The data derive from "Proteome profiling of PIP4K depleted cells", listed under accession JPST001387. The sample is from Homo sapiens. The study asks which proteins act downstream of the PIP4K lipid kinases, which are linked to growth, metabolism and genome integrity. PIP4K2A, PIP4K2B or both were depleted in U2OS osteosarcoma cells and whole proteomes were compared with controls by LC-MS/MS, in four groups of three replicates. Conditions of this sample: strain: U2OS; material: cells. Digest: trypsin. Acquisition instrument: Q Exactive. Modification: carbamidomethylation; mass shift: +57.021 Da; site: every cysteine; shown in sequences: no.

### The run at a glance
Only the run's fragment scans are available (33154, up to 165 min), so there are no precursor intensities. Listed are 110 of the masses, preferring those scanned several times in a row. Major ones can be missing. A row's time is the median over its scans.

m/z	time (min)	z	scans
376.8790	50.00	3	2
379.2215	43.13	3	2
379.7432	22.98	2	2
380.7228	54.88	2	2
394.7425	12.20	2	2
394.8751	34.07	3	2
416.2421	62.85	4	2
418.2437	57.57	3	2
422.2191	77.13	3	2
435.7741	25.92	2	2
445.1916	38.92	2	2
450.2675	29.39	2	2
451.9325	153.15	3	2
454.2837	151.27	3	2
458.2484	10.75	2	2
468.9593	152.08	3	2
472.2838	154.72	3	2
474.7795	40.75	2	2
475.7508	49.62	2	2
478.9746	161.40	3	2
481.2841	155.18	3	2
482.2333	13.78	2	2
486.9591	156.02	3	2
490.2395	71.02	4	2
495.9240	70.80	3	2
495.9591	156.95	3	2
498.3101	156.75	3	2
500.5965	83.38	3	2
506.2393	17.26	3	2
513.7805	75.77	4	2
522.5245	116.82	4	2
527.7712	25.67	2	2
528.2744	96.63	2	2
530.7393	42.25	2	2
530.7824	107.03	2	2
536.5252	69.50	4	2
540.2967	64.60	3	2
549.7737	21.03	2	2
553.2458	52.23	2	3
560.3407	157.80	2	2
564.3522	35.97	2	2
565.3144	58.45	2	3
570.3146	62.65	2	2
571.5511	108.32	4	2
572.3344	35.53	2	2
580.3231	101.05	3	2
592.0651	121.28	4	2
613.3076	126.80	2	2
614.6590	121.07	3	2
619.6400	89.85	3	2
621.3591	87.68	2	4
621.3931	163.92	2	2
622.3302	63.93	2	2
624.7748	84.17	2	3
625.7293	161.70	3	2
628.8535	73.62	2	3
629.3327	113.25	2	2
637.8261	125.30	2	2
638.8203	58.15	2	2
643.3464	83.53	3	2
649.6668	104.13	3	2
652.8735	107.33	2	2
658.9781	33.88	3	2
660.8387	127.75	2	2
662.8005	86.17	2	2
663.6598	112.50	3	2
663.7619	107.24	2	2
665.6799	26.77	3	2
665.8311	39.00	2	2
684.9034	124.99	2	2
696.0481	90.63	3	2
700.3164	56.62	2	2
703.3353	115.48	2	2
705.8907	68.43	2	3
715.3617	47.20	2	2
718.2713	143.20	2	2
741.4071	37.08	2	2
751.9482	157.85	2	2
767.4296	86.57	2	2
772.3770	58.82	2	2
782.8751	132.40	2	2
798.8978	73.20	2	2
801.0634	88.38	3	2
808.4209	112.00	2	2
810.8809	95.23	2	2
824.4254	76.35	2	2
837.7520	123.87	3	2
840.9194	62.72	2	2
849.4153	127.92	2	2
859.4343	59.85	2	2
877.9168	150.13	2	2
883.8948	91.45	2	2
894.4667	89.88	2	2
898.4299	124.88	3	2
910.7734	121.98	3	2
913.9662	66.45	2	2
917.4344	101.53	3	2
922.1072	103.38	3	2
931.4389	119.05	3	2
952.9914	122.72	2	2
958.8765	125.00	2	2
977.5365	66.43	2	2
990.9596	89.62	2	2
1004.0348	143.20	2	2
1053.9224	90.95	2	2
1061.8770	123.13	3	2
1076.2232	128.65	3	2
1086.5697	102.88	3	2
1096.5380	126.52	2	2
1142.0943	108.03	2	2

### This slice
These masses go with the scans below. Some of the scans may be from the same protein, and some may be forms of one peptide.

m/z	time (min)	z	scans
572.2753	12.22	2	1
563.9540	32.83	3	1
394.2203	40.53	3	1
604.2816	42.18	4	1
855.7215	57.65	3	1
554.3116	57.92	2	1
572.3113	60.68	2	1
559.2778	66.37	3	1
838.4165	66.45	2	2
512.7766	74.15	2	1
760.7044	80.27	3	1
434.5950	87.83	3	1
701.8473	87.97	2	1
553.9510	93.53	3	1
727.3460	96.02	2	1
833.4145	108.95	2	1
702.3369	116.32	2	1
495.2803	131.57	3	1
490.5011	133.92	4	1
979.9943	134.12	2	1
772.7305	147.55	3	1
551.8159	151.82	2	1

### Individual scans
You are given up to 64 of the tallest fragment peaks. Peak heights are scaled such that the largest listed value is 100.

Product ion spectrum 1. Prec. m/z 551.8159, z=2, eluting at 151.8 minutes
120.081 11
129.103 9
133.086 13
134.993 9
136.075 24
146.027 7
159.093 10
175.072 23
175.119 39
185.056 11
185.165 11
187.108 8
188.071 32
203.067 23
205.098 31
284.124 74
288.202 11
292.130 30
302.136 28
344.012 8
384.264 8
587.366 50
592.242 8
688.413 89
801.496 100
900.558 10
Peak annotations: 801.496 = y6, 688.413 = y5, 284.124 = b3-H2O, 587.366 = y4, 175.119 = y1, 302.136 = b3, 175.072 = a2, 203.067 = b2, 185.056 = b2-H2O, 288.202 = y2, 900.558 = y7, 159.093 = W immonium, 384.264 = y3-NH3, 187.108 = internal SV
Matches: {"DSVLTWLLR": "99%"}

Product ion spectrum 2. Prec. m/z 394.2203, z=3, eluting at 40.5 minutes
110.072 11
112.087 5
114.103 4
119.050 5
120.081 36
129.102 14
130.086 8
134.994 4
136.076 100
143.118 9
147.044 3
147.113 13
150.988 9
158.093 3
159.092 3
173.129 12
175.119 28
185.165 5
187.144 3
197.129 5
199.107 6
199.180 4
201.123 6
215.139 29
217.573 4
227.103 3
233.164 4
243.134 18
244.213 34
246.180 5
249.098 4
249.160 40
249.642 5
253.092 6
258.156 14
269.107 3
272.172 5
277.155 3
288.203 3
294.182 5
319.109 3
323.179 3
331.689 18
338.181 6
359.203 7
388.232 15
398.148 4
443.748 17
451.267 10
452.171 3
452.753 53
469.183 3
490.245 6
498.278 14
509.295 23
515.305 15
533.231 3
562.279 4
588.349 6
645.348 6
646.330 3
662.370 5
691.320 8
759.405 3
Peak annotations: 136.076 = Y immonium, 452.753 = y7^2, 249.160 = a2, 120.081 = F immonium, 215.139 = internal IE-CO, 175.119 = y1, 509.295 = y8^2, 331.689 = y5^2, 243.134 = internal IE, 443.748 = y7-H2O^2, 388.232 = y6^2, 515.305 = y4, 258.156 = y4^2, 498.278 = y4-NH3, 645.348 = y5-NH3, 662.370 = y5, 249.642 = y4-NH3^2, 112.087 = R-NH3 immonium, 277.155 = b2, 323.179 = y5-NH3^2, 158.093 = y1-NH3
Matches: {"YIEIFPSRR": "99%"}

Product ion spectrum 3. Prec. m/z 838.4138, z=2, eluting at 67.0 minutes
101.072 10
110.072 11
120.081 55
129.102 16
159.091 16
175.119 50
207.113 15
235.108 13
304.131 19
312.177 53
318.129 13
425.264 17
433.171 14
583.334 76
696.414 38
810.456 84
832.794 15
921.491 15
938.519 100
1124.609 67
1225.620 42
Peak annotations: 938.519 = y8, 810.456 = y7, 583.334 = y5, 1124.609 = y9, 120.081 = F immonium, 312.177 = y2, 175.119 = y1, 1225.620 = y10, 696.414 = y6, 304.131 = b3-H2O, 425.264 = y3, 159.091 = W immonium, 921.491 = y8-NH3, 207.113 = a2, 433.171 = b4-H2O, 318.129 = internal SET, 235.108 = b2, 110.072 = H immonium, 101.072 = Q immonium
Matches: {"FSSETWQNLGTLHR": "99%"}

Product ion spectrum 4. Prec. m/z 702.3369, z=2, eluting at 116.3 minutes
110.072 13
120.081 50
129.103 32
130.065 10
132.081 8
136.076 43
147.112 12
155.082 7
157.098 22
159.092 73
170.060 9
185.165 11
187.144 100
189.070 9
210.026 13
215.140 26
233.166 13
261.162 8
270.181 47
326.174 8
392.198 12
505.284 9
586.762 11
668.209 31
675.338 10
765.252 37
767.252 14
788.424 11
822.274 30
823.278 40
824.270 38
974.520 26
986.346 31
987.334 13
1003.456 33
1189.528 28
Peak annotations: 187.144 = a2, 159.092 = W immonium, 136.076 = Y immonium, 1003.456 = y8, 129.103 = y1-H2O, 1189.528 = y9, 215.140 = b2, 392.198 = y3, 147.112 = y1, 586.762 = y9-NH3^2, 505.284 = y4
Matches: {"TLWGDYYINMK": "99%"}

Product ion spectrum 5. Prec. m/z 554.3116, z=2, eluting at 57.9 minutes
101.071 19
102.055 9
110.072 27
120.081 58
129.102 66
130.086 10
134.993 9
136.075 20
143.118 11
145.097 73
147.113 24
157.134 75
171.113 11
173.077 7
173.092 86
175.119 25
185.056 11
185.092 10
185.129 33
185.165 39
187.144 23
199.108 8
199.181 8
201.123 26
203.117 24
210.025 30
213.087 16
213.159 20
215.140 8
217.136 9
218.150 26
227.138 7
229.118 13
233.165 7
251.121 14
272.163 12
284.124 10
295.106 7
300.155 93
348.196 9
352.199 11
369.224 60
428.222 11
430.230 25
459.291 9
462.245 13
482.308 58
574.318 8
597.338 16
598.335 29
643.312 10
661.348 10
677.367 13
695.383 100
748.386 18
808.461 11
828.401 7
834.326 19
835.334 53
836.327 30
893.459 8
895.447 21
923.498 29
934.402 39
Peak annotations: 695.383 = y7, 300.155 = b3, 157.134 = a2, 129.102 = y1-H2O, 185.129 = b2, 923.498 = y9, 598.335 = y6, 110.072 = H immonium, 147.113 = y1, 462.245 = y9^2, 677.367 = y7-H2O, 272.163 = a3, 428.222 = y4, 808.461 = y8, 130.086 = y1-NH3, 348.196 = y7^2
Matches: {"AIDLPGLGHSK": "99%"}

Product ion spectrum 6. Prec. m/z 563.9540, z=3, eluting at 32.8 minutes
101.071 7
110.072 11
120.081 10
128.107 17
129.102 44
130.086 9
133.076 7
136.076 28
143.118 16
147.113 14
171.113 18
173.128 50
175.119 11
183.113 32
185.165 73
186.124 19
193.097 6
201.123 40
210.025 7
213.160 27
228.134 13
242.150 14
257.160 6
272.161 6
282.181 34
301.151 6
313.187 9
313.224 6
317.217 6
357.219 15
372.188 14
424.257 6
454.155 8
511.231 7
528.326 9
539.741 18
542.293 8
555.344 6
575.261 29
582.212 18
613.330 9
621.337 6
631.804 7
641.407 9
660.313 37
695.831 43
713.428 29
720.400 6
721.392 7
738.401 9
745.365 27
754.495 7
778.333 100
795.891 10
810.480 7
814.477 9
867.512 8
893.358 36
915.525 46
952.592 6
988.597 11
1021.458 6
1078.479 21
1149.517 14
Peak annotations: 185.165 = a2, 129.102 = y1-H2O, 695.831 = y13^2, 660.313 = y12^2, 282.181 = b3-H2O, 213.160 = b2, 147.113 = y1, 795.891 = y15^2, 130.086 = y1-NH3, 272.161 = internal ISA, 555.344 = b6
Matches: {"VISALAEM[Oxidation]DSGPNKNK": "90%"}

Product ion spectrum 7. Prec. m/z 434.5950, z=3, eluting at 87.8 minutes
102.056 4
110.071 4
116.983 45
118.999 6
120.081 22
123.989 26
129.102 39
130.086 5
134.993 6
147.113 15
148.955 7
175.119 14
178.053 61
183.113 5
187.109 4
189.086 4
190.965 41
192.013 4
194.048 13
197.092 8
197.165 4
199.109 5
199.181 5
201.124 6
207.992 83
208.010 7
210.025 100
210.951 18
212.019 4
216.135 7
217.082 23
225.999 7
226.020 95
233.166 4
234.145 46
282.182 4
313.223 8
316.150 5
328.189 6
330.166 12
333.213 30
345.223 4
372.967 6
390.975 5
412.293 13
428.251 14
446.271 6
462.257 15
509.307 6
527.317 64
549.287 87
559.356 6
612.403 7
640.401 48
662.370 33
Peak annotations: 549.287 = y5, 527.317 = b5, 640.401 = b6, 234.145 = y2, 129.102 = y1-H2O, 662.370 = y6, 333.213 = y3, 147.113 = y1, 462.257 = y4, 412.293 = b4, 330.166 = internal LSE, 313.223 = b3, 216.135 = y2-H2O, 612.403 = a6, 509.307 = b5-H2O, 328.189 = internal LVD, 130.086 = y1-NH3, 183.113 = b2-NH3, 316.150 = internal SEV, 102.056 = E immonium
Matches: {"KALVDILSEVSK": "99%"}

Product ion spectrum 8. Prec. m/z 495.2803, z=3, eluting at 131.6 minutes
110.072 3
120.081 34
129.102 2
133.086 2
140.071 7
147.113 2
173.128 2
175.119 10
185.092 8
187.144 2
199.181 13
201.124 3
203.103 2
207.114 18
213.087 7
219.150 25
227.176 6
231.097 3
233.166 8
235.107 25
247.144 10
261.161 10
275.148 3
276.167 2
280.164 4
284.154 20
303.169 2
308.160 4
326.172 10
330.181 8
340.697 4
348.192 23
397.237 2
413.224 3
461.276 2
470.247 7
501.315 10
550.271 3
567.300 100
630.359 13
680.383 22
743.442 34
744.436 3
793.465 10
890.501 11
Peak annotations: 567.300 = y5, 120.081 = F immonium, 235.107 = internal SF, 348.192 = internal LSF, 680.383 = y6, 284.154 = y5^2, 207.114 = y3^2, 199.181 = internal LL-CO, 261.161 = internal FL, 326.172 = b3-H2O, 175.119 = y1, 793.465 = y7, 233.166 = internal FL-CO, 330.181 = internal LSF-H2O, 470.247 = y4, 213.087 = b2-H2O, 227.176 = internal LL, 340.697 = y6^2, 275.148 = y5-H2O^2, 550.271 = y5-NH3, 110.072 = H immonium, 201.124 = internal LS, 413.224 = y3, 231.097 = b2, 173.128 = internal LS-CO, 397.237 = y7^2, 461.276 = internal LLSF, 276.167 = y2, 203.103 = a2
Matches: {"ETLLSFLLPGHTR": "99%"}

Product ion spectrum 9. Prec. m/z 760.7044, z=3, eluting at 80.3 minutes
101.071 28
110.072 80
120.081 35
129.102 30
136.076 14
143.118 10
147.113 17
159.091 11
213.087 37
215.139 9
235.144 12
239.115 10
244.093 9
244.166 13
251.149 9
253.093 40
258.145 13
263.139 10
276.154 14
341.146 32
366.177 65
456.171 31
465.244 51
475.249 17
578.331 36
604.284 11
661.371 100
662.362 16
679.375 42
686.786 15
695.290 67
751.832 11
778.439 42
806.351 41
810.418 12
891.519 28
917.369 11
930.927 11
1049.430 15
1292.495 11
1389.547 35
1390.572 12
Peak annotations: 661.371 = b6-H2O, 110.072 = H immonium, 695.290 = y12^2, 366.177 = b3, 465.244 = b4, 679.375 = b6, 778.439 = b7, 806.351 = y7, 253.093 = b2, 213.087 = internal PD, 578.331 = b5, 341.146 = internal PDQ, 456.171 = internal PDQD, 129.102 = y1-H2O, 891.519 = b8, 101.071 = Q immonium, 475.249 = y4, 147.113 = y1, 1049.430 = y9, 686.786 = y12-NH3^2, 276.154 = y2, 258.145 = y2-H2O, 604.284 = y5, 917.369 = y8-NH3, 751.832 = y13^2, 244.093 = internal DQ, 215.139 = internal LT, 251.149 = internal HI
Matches: {"DHIVLTVLPDQDQSDEAQEK": "99%"}

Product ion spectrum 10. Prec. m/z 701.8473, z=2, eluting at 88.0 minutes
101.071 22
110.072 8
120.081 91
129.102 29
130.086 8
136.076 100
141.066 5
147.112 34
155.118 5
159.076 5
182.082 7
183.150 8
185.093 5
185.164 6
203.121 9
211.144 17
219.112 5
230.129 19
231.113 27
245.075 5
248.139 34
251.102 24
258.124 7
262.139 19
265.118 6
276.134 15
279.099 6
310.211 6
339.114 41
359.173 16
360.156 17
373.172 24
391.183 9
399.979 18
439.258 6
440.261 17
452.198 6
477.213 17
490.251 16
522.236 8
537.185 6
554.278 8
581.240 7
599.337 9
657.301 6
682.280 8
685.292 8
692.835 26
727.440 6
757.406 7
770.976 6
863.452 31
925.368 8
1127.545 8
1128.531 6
Peak annotations: 136.076 = Y immonium, 120.081 = F immonium, 147.112 = y1, 248.139 = a2, 863.452 = y7, 129.102 = y1-H2O, 373.172 = y3-H2O, 101.071 = a1, 262.139 = y2, 211.144 = internal PL, 360.156 = b3-NH3, 359.173 = b3-H2O, 490.251 = y4, 276.134 = b2, 391.183 = y3, 685.292 = b5-H2O, 130.086 = y1-NH3, 522.236 = b4-H2O, 183.150 = internal PL-CO, 258.124 = b2-H2O, 439.258 = internal PLVE, 265.118 = internal TY, 310.211 = internal PLV, 245.075 = internal ED
Matches: {"QFTYYPLVEDK": "99%"}

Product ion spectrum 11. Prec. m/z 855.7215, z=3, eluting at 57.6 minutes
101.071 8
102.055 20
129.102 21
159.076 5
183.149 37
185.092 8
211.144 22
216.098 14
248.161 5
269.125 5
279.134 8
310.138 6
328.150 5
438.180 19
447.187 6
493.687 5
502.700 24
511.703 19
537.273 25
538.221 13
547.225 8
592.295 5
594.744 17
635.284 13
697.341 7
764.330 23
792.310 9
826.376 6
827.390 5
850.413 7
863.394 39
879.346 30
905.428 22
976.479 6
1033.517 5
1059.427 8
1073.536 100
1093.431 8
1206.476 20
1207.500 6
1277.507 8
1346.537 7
Peak annotations: 1073.536 = y9, 863.394 = y7, 183.149 = internal PI-CO, 879.346 = b8, 537.273 = y9^2, 764.330 = y6, 211.144 = internal PI, 129.102 = y1-H2O, 1206.476 = b11, 102.055 = E immonium, 594.744 = b11-H2O^2, 216.098 = internal SQ, 635.284 = y5, 792.310 = b7, 1059.427 = b10-H2O, 101.071 = Q immonium, 1277.507 = b12, 185.092 = b2, 1346.537 = b13-H2O, 697.341 = internal PIVEEE, 310.138 = internal PTE-H2O, 976.479 = y8, 159.076 = internal AS, 592.295 = y10-H2O^2, 248.161 = y2, 328.150 = internal PTE
Matches: {"[Acetyl]-AAPEEHDSPTEASQPIVEEEETK": "99%"}

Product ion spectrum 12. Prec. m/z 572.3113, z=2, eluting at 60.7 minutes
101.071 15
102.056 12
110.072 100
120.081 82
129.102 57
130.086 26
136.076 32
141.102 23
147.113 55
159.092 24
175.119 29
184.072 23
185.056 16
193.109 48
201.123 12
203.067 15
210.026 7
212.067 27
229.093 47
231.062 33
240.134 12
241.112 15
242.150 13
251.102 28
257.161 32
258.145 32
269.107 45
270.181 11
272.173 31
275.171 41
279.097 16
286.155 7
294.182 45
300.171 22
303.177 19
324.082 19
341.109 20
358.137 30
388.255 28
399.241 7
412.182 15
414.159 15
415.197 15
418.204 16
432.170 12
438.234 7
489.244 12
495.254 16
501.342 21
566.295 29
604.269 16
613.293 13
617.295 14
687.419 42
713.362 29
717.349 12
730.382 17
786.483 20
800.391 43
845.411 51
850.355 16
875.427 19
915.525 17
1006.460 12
Peak annotations: 129.102 = y1-H2O, 147.113 = y1, 229.093 = b2, 687.419 = y5, 275.171 = y2, 257.161 = y2-H2O, 258.145 = y2-NH3, 358.137 = b3, 388.255 = y3, 212.067 = b2-NH3, 130.086 = y1-NH3, 159.092 = W immonium, 501.342 = y4, 341.109 = b3-NH3, 786.483 = y6, 915.525 = y7, 415.197 = internal EVW, 101.071 = Q immonium, 102.056 = E immonium, 399.241 = internal VWL
Matches: {"NNEVWLIQK": "99%"}

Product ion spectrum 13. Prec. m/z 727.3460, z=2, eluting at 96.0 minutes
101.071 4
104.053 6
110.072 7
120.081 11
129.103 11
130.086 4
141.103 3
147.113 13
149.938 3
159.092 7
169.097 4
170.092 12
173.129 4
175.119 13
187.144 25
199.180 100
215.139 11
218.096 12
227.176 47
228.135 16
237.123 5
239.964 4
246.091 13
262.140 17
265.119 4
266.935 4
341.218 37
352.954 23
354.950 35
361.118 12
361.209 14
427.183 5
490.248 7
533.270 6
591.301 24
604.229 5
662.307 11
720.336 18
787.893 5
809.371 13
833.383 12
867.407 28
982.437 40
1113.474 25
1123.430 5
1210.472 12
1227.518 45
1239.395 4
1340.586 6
Peak annotations: 199.180 = a2, 227.176 = b2, 1227.518 = y10, 982.437 = y8, 341.218 = b3, 867.407 = y7, 1113.474 = y9, 591.301 = y5, 720.336 = y6, 262.140 = y2, 228.135 = internal LN, 361.209 = y3, 246.091 = internal NM, 147.113 = y1, 218.096 = internal NM-CO, 361.118 = internal NMD, 129.103 = y1-H2O, 120.081 = F immonium, 490.248 = y4, 1340.586 = y11, 104.053 = M immonium, 130.086 = y1-NH3
Matches: {"ILNMDFETEVDK": "99%"}

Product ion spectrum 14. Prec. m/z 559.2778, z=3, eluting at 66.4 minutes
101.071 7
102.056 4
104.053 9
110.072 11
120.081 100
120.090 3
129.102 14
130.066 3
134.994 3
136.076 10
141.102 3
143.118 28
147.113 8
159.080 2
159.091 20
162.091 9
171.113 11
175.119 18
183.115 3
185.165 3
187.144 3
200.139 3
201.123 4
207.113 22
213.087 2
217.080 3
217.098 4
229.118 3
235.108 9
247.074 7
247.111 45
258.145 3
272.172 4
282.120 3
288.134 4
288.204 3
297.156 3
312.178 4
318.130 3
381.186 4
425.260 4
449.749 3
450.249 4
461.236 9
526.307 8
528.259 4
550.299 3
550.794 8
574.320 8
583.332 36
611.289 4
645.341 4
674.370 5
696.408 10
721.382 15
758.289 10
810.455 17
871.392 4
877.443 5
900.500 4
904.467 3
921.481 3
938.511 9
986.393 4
Same neutral mass as scan 3, at another charge. The peaks in common include that scan's b2, y1, y2, y3, y5, y6, y7 and y8.
Peak annotations: 120.081 = F immonium, 583.332 = y5, 143.118 = internal LG-CO, 207.113 = a2, 159.091 = W immonium, 175.119 = y1, 810.455 = y7, 110.072 = H immonium, 171.113 = internal LG, 696.408 = y6, 938.511 = y8, 235.108 = b2, 526.307 = y4, 101.071 = Q immonium, 102.056 = E immonium, 312.178 = y2, 288.134 = internal TW, 217.098 = b2-H2O, 425.260 = y3, 217.080 = internal SE, 921.481 = y8-NH3, 318.130 = internal SET
Matches: {"FSSETWQNLGTLHR": "99%"}

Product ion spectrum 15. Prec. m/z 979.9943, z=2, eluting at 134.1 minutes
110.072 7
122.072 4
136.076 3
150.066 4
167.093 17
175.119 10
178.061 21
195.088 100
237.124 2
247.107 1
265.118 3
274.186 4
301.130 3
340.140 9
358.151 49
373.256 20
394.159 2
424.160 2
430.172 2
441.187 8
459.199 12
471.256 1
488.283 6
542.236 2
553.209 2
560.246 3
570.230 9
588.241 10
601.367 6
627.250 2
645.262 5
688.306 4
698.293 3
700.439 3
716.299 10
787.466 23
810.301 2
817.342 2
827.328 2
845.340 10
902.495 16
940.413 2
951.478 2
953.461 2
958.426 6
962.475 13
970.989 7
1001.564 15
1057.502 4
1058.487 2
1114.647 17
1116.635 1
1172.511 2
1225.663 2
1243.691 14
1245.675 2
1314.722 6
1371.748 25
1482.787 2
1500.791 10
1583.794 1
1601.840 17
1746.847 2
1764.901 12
Peak annotations: 195.088 = b2, 358.151 = b3, 1371.748 = y13, 787.466 = y7, 373.256 = y3, 1601.840 = y15, 1114.647 = y10, 167.093 = a2, 902.495 = y8, 1001.564 = y9, 1243.691 = y11, 459.199 = b4, 1764.901 = y16, 1500.791 = y14, 175.119 = y1, 716.299 = b7, 588.241 = b5, 845.340 = b8, 340.140 = b3-H2O, 570.230 = b5-H2O, 441.187 = b4-H2O, 970.989 = precursor-H2O^2, 110.072 = H immonium, 1314.722 = y12, 601.367 = y5, 958.426 = b9, 488.283 = y4, 645.262 = b6, 1057.502 = b10, 688.306 = a7, 274.186 = y2, 301.130 = internal HY, 700.439 = y6, 698.293 = b7-H2O, 265.118 = internal YT, 136.076 = Y immonium, 560.246 = a5, 951.478 = y17^2, 1482.787 = y14-H2O, 827.328 = b8-H2O, 627.250 = b6-H2O, 394.159 = internal YTE, 817.342 = a8, 940.413 = b9-H2O, 237.124 = internal YT-CO, 247.107 = internal YT-H2O, 471.256 = y4-NH3
Matches: {"GHYTEGAELVDSVLDVVR": "99%"}

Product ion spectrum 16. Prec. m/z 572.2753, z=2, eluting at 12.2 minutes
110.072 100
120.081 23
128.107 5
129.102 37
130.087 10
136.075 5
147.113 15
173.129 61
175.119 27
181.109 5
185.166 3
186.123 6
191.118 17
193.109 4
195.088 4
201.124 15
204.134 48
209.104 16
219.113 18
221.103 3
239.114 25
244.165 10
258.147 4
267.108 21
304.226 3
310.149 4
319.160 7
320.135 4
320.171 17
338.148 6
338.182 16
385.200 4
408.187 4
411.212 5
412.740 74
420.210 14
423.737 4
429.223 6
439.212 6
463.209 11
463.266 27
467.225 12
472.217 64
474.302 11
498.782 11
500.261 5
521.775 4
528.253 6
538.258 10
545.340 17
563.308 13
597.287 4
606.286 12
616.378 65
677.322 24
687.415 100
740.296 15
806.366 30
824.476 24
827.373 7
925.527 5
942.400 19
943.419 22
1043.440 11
Peak annotations: 110.072 = H immonium, 472.217 = y8^2, 173.129 = a2, 204.134 = y2, 129.102 = y1-H2O, 806.366 = y7, 239.114 = internal HE-CO, 677.322 = y6, 943.419 = y8, 267.108 = internal HE, 320.171 = b3-H2O, 338.182 = b3, 201.124 = b2, 147.113 = y1, 420.210 = y4, 606.286 = y5, 467.225 = b4, 463.209 = y8-H2O^2, 130.087 = y1-NH3, 538.258 = b5, 319.160 = y3, 338.148 = internal HEA, 186.123 = y2-H2O, 320.135 = internal HEA-H2O
Matches: {"SIHEAWTDGK": "99%"}

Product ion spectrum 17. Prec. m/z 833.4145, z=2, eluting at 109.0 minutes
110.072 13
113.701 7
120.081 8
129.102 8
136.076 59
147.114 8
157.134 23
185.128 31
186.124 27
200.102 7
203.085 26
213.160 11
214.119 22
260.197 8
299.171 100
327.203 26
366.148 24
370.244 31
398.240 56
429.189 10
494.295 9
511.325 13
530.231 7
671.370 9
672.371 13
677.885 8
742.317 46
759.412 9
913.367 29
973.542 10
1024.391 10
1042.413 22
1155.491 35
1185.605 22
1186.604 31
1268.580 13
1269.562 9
Peak annotations: 299.171 = b3, 398.240 = b4, 742.317 = y6, 1155.491 = y10, 370.244 = a4, 185.128 = b2, 913.367 = y8, 186.124 = internal NV-CO, 327.203 = internal INV, 157.134 = a2, 1042.413 = y9, 214.119 = internal NV, 1268.580 = y11, 511.325 = b5, 110.072 = H immonium, 213.160 = internal VL, 429.189 = y3, 494.295 = b5-NH3, 530.231 = y4
Matches: {"AINVLLEGNPDTHSW": "99%"}

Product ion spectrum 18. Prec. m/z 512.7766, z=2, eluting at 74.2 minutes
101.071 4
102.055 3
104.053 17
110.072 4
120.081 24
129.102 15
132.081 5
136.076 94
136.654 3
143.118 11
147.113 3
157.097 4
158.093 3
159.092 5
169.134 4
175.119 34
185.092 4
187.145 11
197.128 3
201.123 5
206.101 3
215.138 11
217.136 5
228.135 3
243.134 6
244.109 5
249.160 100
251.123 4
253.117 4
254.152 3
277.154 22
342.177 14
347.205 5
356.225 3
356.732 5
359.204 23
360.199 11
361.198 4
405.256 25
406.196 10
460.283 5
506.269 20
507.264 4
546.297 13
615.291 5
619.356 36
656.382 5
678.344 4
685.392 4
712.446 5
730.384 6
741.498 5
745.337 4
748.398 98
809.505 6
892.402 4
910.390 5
Relative to scan 2, the neutral mass is about 156.10 Da lighter. The peaks in common include scan 2's b2 and y1. Shifted by that mass: scan 2's y4 to 359.204 (y3 here), y5 to 506.269 (y4 here).
Peak annotations: 249.160 = a2, 748.398 = y6, 136.076 = Y immonium, 619.356 = y5, 175.119 = y1, 120.081 = F immonium, 359.204 = y3, 277.154 = b2, 506.269 = y4, 342.177 = y3-NH3, 215.138 = internal IE-CO, 406.196 = b3, 243.134 = internal IE, 730.384 = y6-H2O, 157.097 = internal PS-CO, 185.092 = internal PS, 158.093 = y1-NH3, 102.055 = E immonium
Matches: {"YIEIFPSR": "99%"}

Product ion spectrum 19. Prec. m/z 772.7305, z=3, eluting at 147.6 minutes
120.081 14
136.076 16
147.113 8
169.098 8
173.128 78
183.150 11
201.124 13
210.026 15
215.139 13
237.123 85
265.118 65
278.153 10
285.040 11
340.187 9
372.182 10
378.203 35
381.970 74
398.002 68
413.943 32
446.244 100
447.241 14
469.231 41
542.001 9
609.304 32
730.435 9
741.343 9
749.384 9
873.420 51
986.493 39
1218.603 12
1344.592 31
Peak annotations: 446.244 = y4, 237.123 = a2, 265.118 = b2, 873.420 = y7, 469.231 = internal PLEE, 986.493 = y8, 378.203 = b3, 609.304 = y5, 136.076 = Y immonium, 215.139 = internal IT, 278.153 = y2, 340.187 = internal PLE, 749.384 = b7, 169.098 = internal PA, 147.113 = y1
Matches: {"TYLVSGQPLEEIITYYPAMK": "90%"}

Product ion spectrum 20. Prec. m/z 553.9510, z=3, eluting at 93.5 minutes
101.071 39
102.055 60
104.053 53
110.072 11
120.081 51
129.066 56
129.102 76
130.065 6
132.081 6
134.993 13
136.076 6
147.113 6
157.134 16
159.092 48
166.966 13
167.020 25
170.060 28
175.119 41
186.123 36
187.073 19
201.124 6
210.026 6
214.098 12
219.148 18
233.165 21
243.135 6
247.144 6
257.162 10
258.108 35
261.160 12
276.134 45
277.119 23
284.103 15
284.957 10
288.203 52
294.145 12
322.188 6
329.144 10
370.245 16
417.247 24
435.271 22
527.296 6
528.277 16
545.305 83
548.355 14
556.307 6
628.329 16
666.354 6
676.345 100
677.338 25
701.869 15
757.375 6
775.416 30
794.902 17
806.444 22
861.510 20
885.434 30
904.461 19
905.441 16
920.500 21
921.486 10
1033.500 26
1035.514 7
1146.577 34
Peak annotations: 676.345 = y5, 545.305 = y4, 102.055 = E immonium, 129.066 = b2, 104.053 = M immonium, 288.203 = y2, 175.119 = y1, 101.071 = a2, 186.123 = internal GK, 258.108 = b3, 1146.577 = y9, 885.434 = b9, 775.416 = y6, 1033.500 = y8, 417.247 = y3, 187.073 = internal GE, 904.461 = y7, 794.902 = y14^2, 528.277 = y4-NH3, 370.245 = internal AGKL, 701.869 = y12^2, 329.144 = b4, 257.162 = internal AGK, 527.296 = y4-H2O, 243.135 = internal LE, 666.354 = y11^2
Matches: {"AGEAGKLEEVMQELR": "99%"}

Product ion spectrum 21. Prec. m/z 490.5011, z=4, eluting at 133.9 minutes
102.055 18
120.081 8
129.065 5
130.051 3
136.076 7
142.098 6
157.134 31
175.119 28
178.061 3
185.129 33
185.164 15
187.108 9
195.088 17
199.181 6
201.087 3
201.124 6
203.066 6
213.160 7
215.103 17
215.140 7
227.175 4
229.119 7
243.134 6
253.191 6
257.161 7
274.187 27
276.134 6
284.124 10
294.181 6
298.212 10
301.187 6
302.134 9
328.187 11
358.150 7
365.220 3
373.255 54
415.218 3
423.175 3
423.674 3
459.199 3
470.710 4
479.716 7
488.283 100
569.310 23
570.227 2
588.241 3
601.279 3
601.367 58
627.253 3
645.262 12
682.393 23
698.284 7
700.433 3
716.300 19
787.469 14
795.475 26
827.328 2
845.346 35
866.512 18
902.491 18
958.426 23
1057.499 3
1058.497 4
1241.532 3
Same neutral mass as scan 15, in a different charge state and at about the same time. Shared peaks include scan 15's y1, y2, y3, y4, y5, y6, y7 and y8.
Peak annotations: 488.283 = y4, 601.367 = y5, 373.255 = y3, 845.346 = b8, 175.119 = y1, 274.187 = y2, 958.426 = b9, 716.300 = b7, 102.055 = E immonium, 902.491 = y8, 215.103 = internal VD, 195.088 = b2, 185.164 = internal LV-CO, 787.469 = y7, 645.262 = b6, 328.187 = internal LVD, 284.124 = internal VDS-H2O, 187.108 = internal SV, 302.134 = internal VDS, 136.076 = Y immonium, 358.150 = b3, 213.160 = internal LV, 257.161 = y2-NH3, 229.119 = internal LD, 698.284 = b7-H2O, 479.716 = b9^2, 215.140 = internal EL-CO, 243.134 = internal EL, 301.187 = y5^2, 203.066 = internal DS, 201.124 = internal LD-CO, 129.065 = internal GA, 1058.497 = b10 isotope, 470.710 = b9-H2O^2, 700.433 = y6, 588.241 = b5, 201.087 = internal AE, 415.218 = internal LVDS, 1057.499 = b10, 423.674 = b8^2 isotope, 459.199 = b4, 423.175 = b8^2, 1241.532 = b12-H2O, 627.253 = b6-H2O, 827.328 = b8-H2O, 570.227 = b5-H2O
Matches: {"GHYTEGAELVDSVLDVVR": "99%"}
Further peaks fit a co-eluting peptide: IAILGFAFK (2+, m/z 490.30): 185.129 = b2, 294.181 = y2, 298.212 = b3, 365.220 = y3, 569.310 = y5, 682.393 = y6, 795.475 = y7, 866.512 = y8

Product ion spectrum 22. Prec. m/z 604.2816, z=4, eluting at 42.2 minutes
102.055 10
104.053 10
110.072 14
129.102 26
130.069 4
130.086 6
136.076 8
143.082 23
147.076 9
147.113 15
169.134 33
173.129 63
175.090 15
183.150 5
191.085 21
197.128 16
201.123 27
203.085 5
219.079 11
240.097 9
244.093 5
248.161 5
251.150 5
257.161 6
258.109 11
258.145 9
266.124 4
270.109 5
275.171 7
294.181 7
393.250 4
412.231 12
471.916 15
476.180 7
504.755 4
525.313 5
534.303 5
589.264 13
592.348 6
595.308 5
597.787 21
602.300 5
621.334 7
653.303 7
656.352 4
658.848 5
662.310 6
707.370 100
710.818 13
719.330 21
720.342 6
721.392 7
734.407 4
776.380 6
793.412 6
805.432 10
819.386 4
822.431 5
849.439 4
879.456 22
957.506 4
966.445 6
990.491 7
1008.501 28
Peak annotations: 1008.501 = y8, 129.102 = y1-H2O, 719.330 = y12^2, 191.085 = a2, 597.787 = y10^2, 147.113 = y1, 110.072 = H immonium, 589.264 = b5, 710.818 = y12-NH3^2, 412.231 = y3, 219.079 = b2, 102.055 = E immonium, 104.053 = M immonium, 258.145 = y2-NH3, 990.491 = y8-H2O, 653.303 = y11-H2O^2, 476.180 = b4, 275.171 = y2, 662.310 = y11^2, 776.380 = y6-NH3, 257.161 = y2-H2O, 793.412 = y6, 130.086 = y1-NH3, 525.313 = y4, 656.352 = y5, 819.386 = y14^2, 504.755 = y8^2
Matches: {"SMEQLTSSLNEGENTHMIHQK": "99%"}
Further peaks fit a co-eluting peptide: SLEGTEAQVFK (2+, m/z 604.81): 201.123 = b2, 294.181 = y2, 393.250 = y3, 592.348 = y5, 822.431 = y7, 879.456 = y8

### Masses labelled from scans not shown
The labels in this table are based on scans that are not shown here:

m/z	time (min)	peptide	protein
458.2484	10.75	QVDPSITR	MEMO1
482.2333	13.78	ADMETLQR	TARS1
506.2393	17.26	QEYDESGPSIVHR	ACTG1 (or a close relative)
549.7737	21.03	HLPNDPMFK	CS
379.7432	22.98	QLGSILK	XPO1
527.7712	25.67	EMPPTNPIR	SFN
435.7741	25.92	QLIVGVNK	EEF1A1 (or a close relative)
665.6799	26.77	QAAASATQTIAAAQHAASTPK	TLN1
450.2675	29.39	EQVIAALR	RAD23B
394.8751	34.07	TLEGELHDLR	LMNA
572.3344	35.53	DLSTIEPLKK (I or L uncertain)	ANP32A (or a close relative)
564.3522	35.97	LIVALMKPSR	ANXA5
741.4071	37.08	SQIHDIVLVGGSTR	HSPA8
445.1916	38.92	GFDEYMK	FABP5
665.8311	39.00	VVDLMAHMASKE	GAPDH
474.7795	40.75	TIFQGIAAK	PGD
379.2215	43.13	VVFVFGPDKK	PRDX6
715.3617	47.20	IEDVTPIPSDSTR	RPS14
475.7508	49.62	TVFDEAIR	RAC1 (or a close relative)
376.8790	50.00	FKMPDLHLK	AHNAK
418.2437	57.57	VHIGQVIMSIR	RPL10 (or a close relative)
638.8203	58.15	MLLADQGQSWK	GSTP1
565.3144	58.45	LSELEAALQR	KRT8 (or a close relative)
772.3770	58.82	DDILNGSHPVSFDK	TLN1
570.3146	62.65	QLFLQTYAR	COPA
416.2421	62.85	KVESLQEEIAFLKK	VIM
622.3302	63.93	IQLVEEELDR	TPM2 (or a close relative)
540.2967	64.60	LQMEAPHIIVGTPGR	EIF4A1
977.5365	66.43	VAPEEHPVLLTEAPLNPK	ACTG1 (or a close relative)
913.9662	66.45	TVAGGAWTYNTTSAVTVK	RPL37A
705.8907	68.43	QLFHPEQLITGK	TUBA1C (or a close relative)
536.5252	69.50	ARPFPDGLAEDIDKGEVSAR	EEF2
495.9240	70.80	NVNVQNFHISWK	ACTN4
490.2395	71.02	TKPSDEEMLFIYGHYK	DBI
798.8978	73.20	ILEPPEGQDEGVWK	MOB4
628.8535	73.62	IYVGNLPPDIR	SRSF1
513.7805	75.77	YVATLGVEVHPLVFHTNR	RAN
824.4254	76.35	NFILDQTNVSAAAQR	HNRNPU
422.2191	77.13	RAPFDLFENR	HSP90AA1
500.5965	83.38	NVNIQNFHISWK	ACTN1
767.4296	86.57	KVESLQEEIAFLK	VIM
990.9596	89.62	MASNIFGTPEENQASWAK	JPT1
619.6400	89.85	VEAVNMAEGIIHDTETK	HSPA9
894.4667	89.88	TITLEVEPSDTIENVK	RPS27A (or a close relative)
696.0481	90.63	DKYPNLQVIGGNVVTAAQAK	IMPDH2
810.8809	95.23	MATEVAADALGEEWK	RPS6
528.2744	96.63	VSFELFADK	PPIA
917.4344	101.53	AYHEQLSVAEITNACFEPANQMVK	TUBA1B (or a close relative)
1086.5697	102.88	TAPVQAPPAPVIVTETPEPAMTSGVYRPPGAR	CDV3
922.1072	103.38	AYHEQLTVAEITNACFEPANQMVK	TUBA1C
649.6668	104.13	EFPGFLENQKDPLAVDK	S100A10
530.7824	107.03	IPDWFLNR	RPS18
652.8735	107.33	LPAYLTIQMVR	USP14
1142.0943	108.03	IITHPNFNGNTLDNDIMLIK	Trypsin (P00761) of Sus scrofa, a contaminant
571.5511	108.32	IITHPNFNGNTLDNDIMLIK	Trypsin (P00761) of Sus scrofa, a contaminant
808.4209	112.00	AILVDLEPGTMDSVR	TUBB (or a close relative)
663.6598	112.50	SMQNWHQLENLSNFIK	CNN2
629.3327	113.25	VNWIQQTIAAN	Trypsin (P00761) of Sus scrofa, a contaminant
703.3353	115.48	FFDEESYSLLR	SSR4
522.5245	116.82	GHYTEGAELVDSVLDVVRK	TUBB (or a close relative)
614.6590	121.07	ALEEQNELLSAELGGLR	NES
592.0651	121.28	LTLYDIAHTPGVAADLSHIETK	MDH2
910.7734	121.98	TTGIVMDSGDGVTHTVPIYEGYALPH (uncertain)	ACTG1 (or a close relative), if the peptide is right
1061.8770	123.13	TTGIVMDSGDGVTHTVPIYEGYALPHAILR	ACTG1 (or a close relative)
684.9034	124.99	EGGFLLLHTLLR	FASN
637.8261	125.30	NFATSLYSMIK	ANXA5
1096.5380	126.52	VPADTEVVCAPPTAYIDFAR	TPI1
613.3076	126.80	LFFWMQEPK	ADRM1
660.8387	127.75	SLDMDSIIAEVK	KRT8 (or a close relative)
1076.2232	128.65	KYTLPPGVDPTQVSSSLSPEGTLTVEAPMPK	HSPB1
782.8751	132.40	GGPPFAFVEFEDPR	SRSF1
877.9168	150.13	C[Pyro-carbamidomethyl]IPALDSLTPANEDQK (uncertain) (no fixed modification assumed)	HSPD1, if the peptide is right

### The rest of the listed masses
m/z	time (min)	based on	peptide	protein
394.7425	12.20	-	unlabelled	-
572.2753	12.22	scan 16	SIHEAWTDGK	ACTN1 (or a close relative)
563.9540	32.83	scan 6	VISALAEM[Oxidation]DSGPNKNK	KIF1A
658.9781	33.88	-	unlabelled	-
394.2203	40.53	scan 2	YIEIFPSRR	GRSF1
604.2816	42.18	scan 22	SMEQLTSSLNEGENTHMIHQK	EFL1
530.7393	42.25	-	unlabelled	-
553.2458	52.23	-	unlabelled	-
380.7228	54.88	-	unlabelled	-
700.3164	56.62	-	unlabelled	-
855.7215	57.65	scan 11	[Acetyl]-AAPEEHDSPTEASQPIVEEEETK	DDX47
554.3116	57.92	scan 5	AIDLPGLGHSK	ABHD14B
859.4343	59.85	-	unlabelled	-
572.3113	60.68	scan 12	NNEVWLIQK	HEBP2
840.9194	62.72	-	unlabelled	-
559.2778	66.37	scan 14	FSSETWQNLGTLHR	ABHD14B
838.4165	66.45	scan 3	FSSETWQNLGTLHR	ABHD14B
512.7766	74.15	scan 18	YIEIFPSR	GRSF1
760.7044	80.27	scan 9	DHIVLTVLPDQDQSDEAQEK	RIOX2
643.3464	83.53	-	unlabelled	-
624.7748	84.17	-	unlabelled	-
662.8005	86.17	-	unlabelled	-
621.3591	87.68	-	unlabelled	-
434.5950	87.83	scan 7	KALVDILSEVSK	MYBBP1A
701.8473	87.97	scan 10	QFTYYPLVEDK	NFKB2
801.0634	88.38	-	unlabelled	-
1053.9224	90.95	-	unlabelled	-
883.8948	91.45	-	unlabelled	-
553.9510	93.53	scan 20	AGEAGKLEEVMQELR	CORO1B
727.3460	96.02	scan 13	ILNMDFETEVDK	DDX47
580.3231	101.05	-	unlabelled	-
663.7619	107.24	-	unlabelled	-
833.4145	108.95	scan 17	AINVLLEGNPDTHSW	UBAP2L
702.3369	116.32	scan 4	TLWGDYYINMK	EFL1
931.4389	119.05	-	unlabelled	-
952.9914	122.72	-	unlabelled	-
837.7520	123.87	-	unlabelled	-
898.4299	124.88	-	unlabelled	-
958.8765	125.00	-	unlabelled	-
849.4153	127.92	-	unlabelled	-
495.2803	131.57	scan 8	ETLLSFLLPGHTR	TCP11L1
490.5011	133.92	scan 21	GHYTEGAELVDSVLDVVR	TUBB (or a close relative)
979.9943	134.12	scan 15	GHYTEGAELVDSVLDVVR	TUBB (or a close relative)
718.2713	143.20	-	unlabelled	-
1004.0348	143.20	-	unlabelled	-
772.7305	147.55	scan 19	TYLVSGQPLEEIITYYPAMK	PTGES2
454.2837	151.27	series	likely an ethoxylated polymer, in a series 44.026 Da apart in neutral mass	-
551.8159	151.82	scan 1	DSVLTWLLR	KIF1A (or a close relative)
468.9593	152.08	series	likely an ethoxylated polymer, in a series 44.026 Da apart in neutral mass	-
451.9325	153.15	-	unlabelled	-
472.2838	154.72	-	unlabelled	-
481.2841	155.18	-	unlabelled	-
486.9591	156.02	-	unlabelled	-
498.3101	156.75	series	likely an ethoxylated polymer, in a series 44.026 Da apart in neutral mass	-
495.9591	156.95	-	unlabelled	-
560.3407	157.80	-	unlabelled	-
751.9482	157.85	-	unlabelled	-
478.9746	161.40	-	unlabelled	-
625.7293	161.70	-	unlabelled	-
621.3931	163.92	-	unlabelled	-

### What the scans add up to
- Scans 1 and 6: 2 peptides of Kinesin-like protein KIF1A (KIF1A, Q12756). These scans cover residues 281-296 and 308-316 of its 1690 residues. 1 of the peptides could also come from a close relative.
- Scans 2 and 18: 2 peptides of G-rich sequence factor 1 (GRSF1, Q12849). These scans cover residues 318-326 of its 480 residues.
- Scans 3, 5 and 14: 2 peptides of Putative protein-lysine deacylase ABHD14B (ABHD14B, Q96IU4). These scans cover residues 43-56 and 66-76 of its 210 residues.
- Scans 4 and 22: 2 peptides of Elongation factor-like GTPase 1 (EFL1, Q7Z2Z2). These scans cover residues 266-276 and 775-795 of its 1120 residues.
- Scans 11 and 13: 2 peptides of Probable ATP-dependent RNA helicase DDX47 (DDX47, Q9H0S4). These scans cover residues 2-24 and 179-190 of its 455 residues.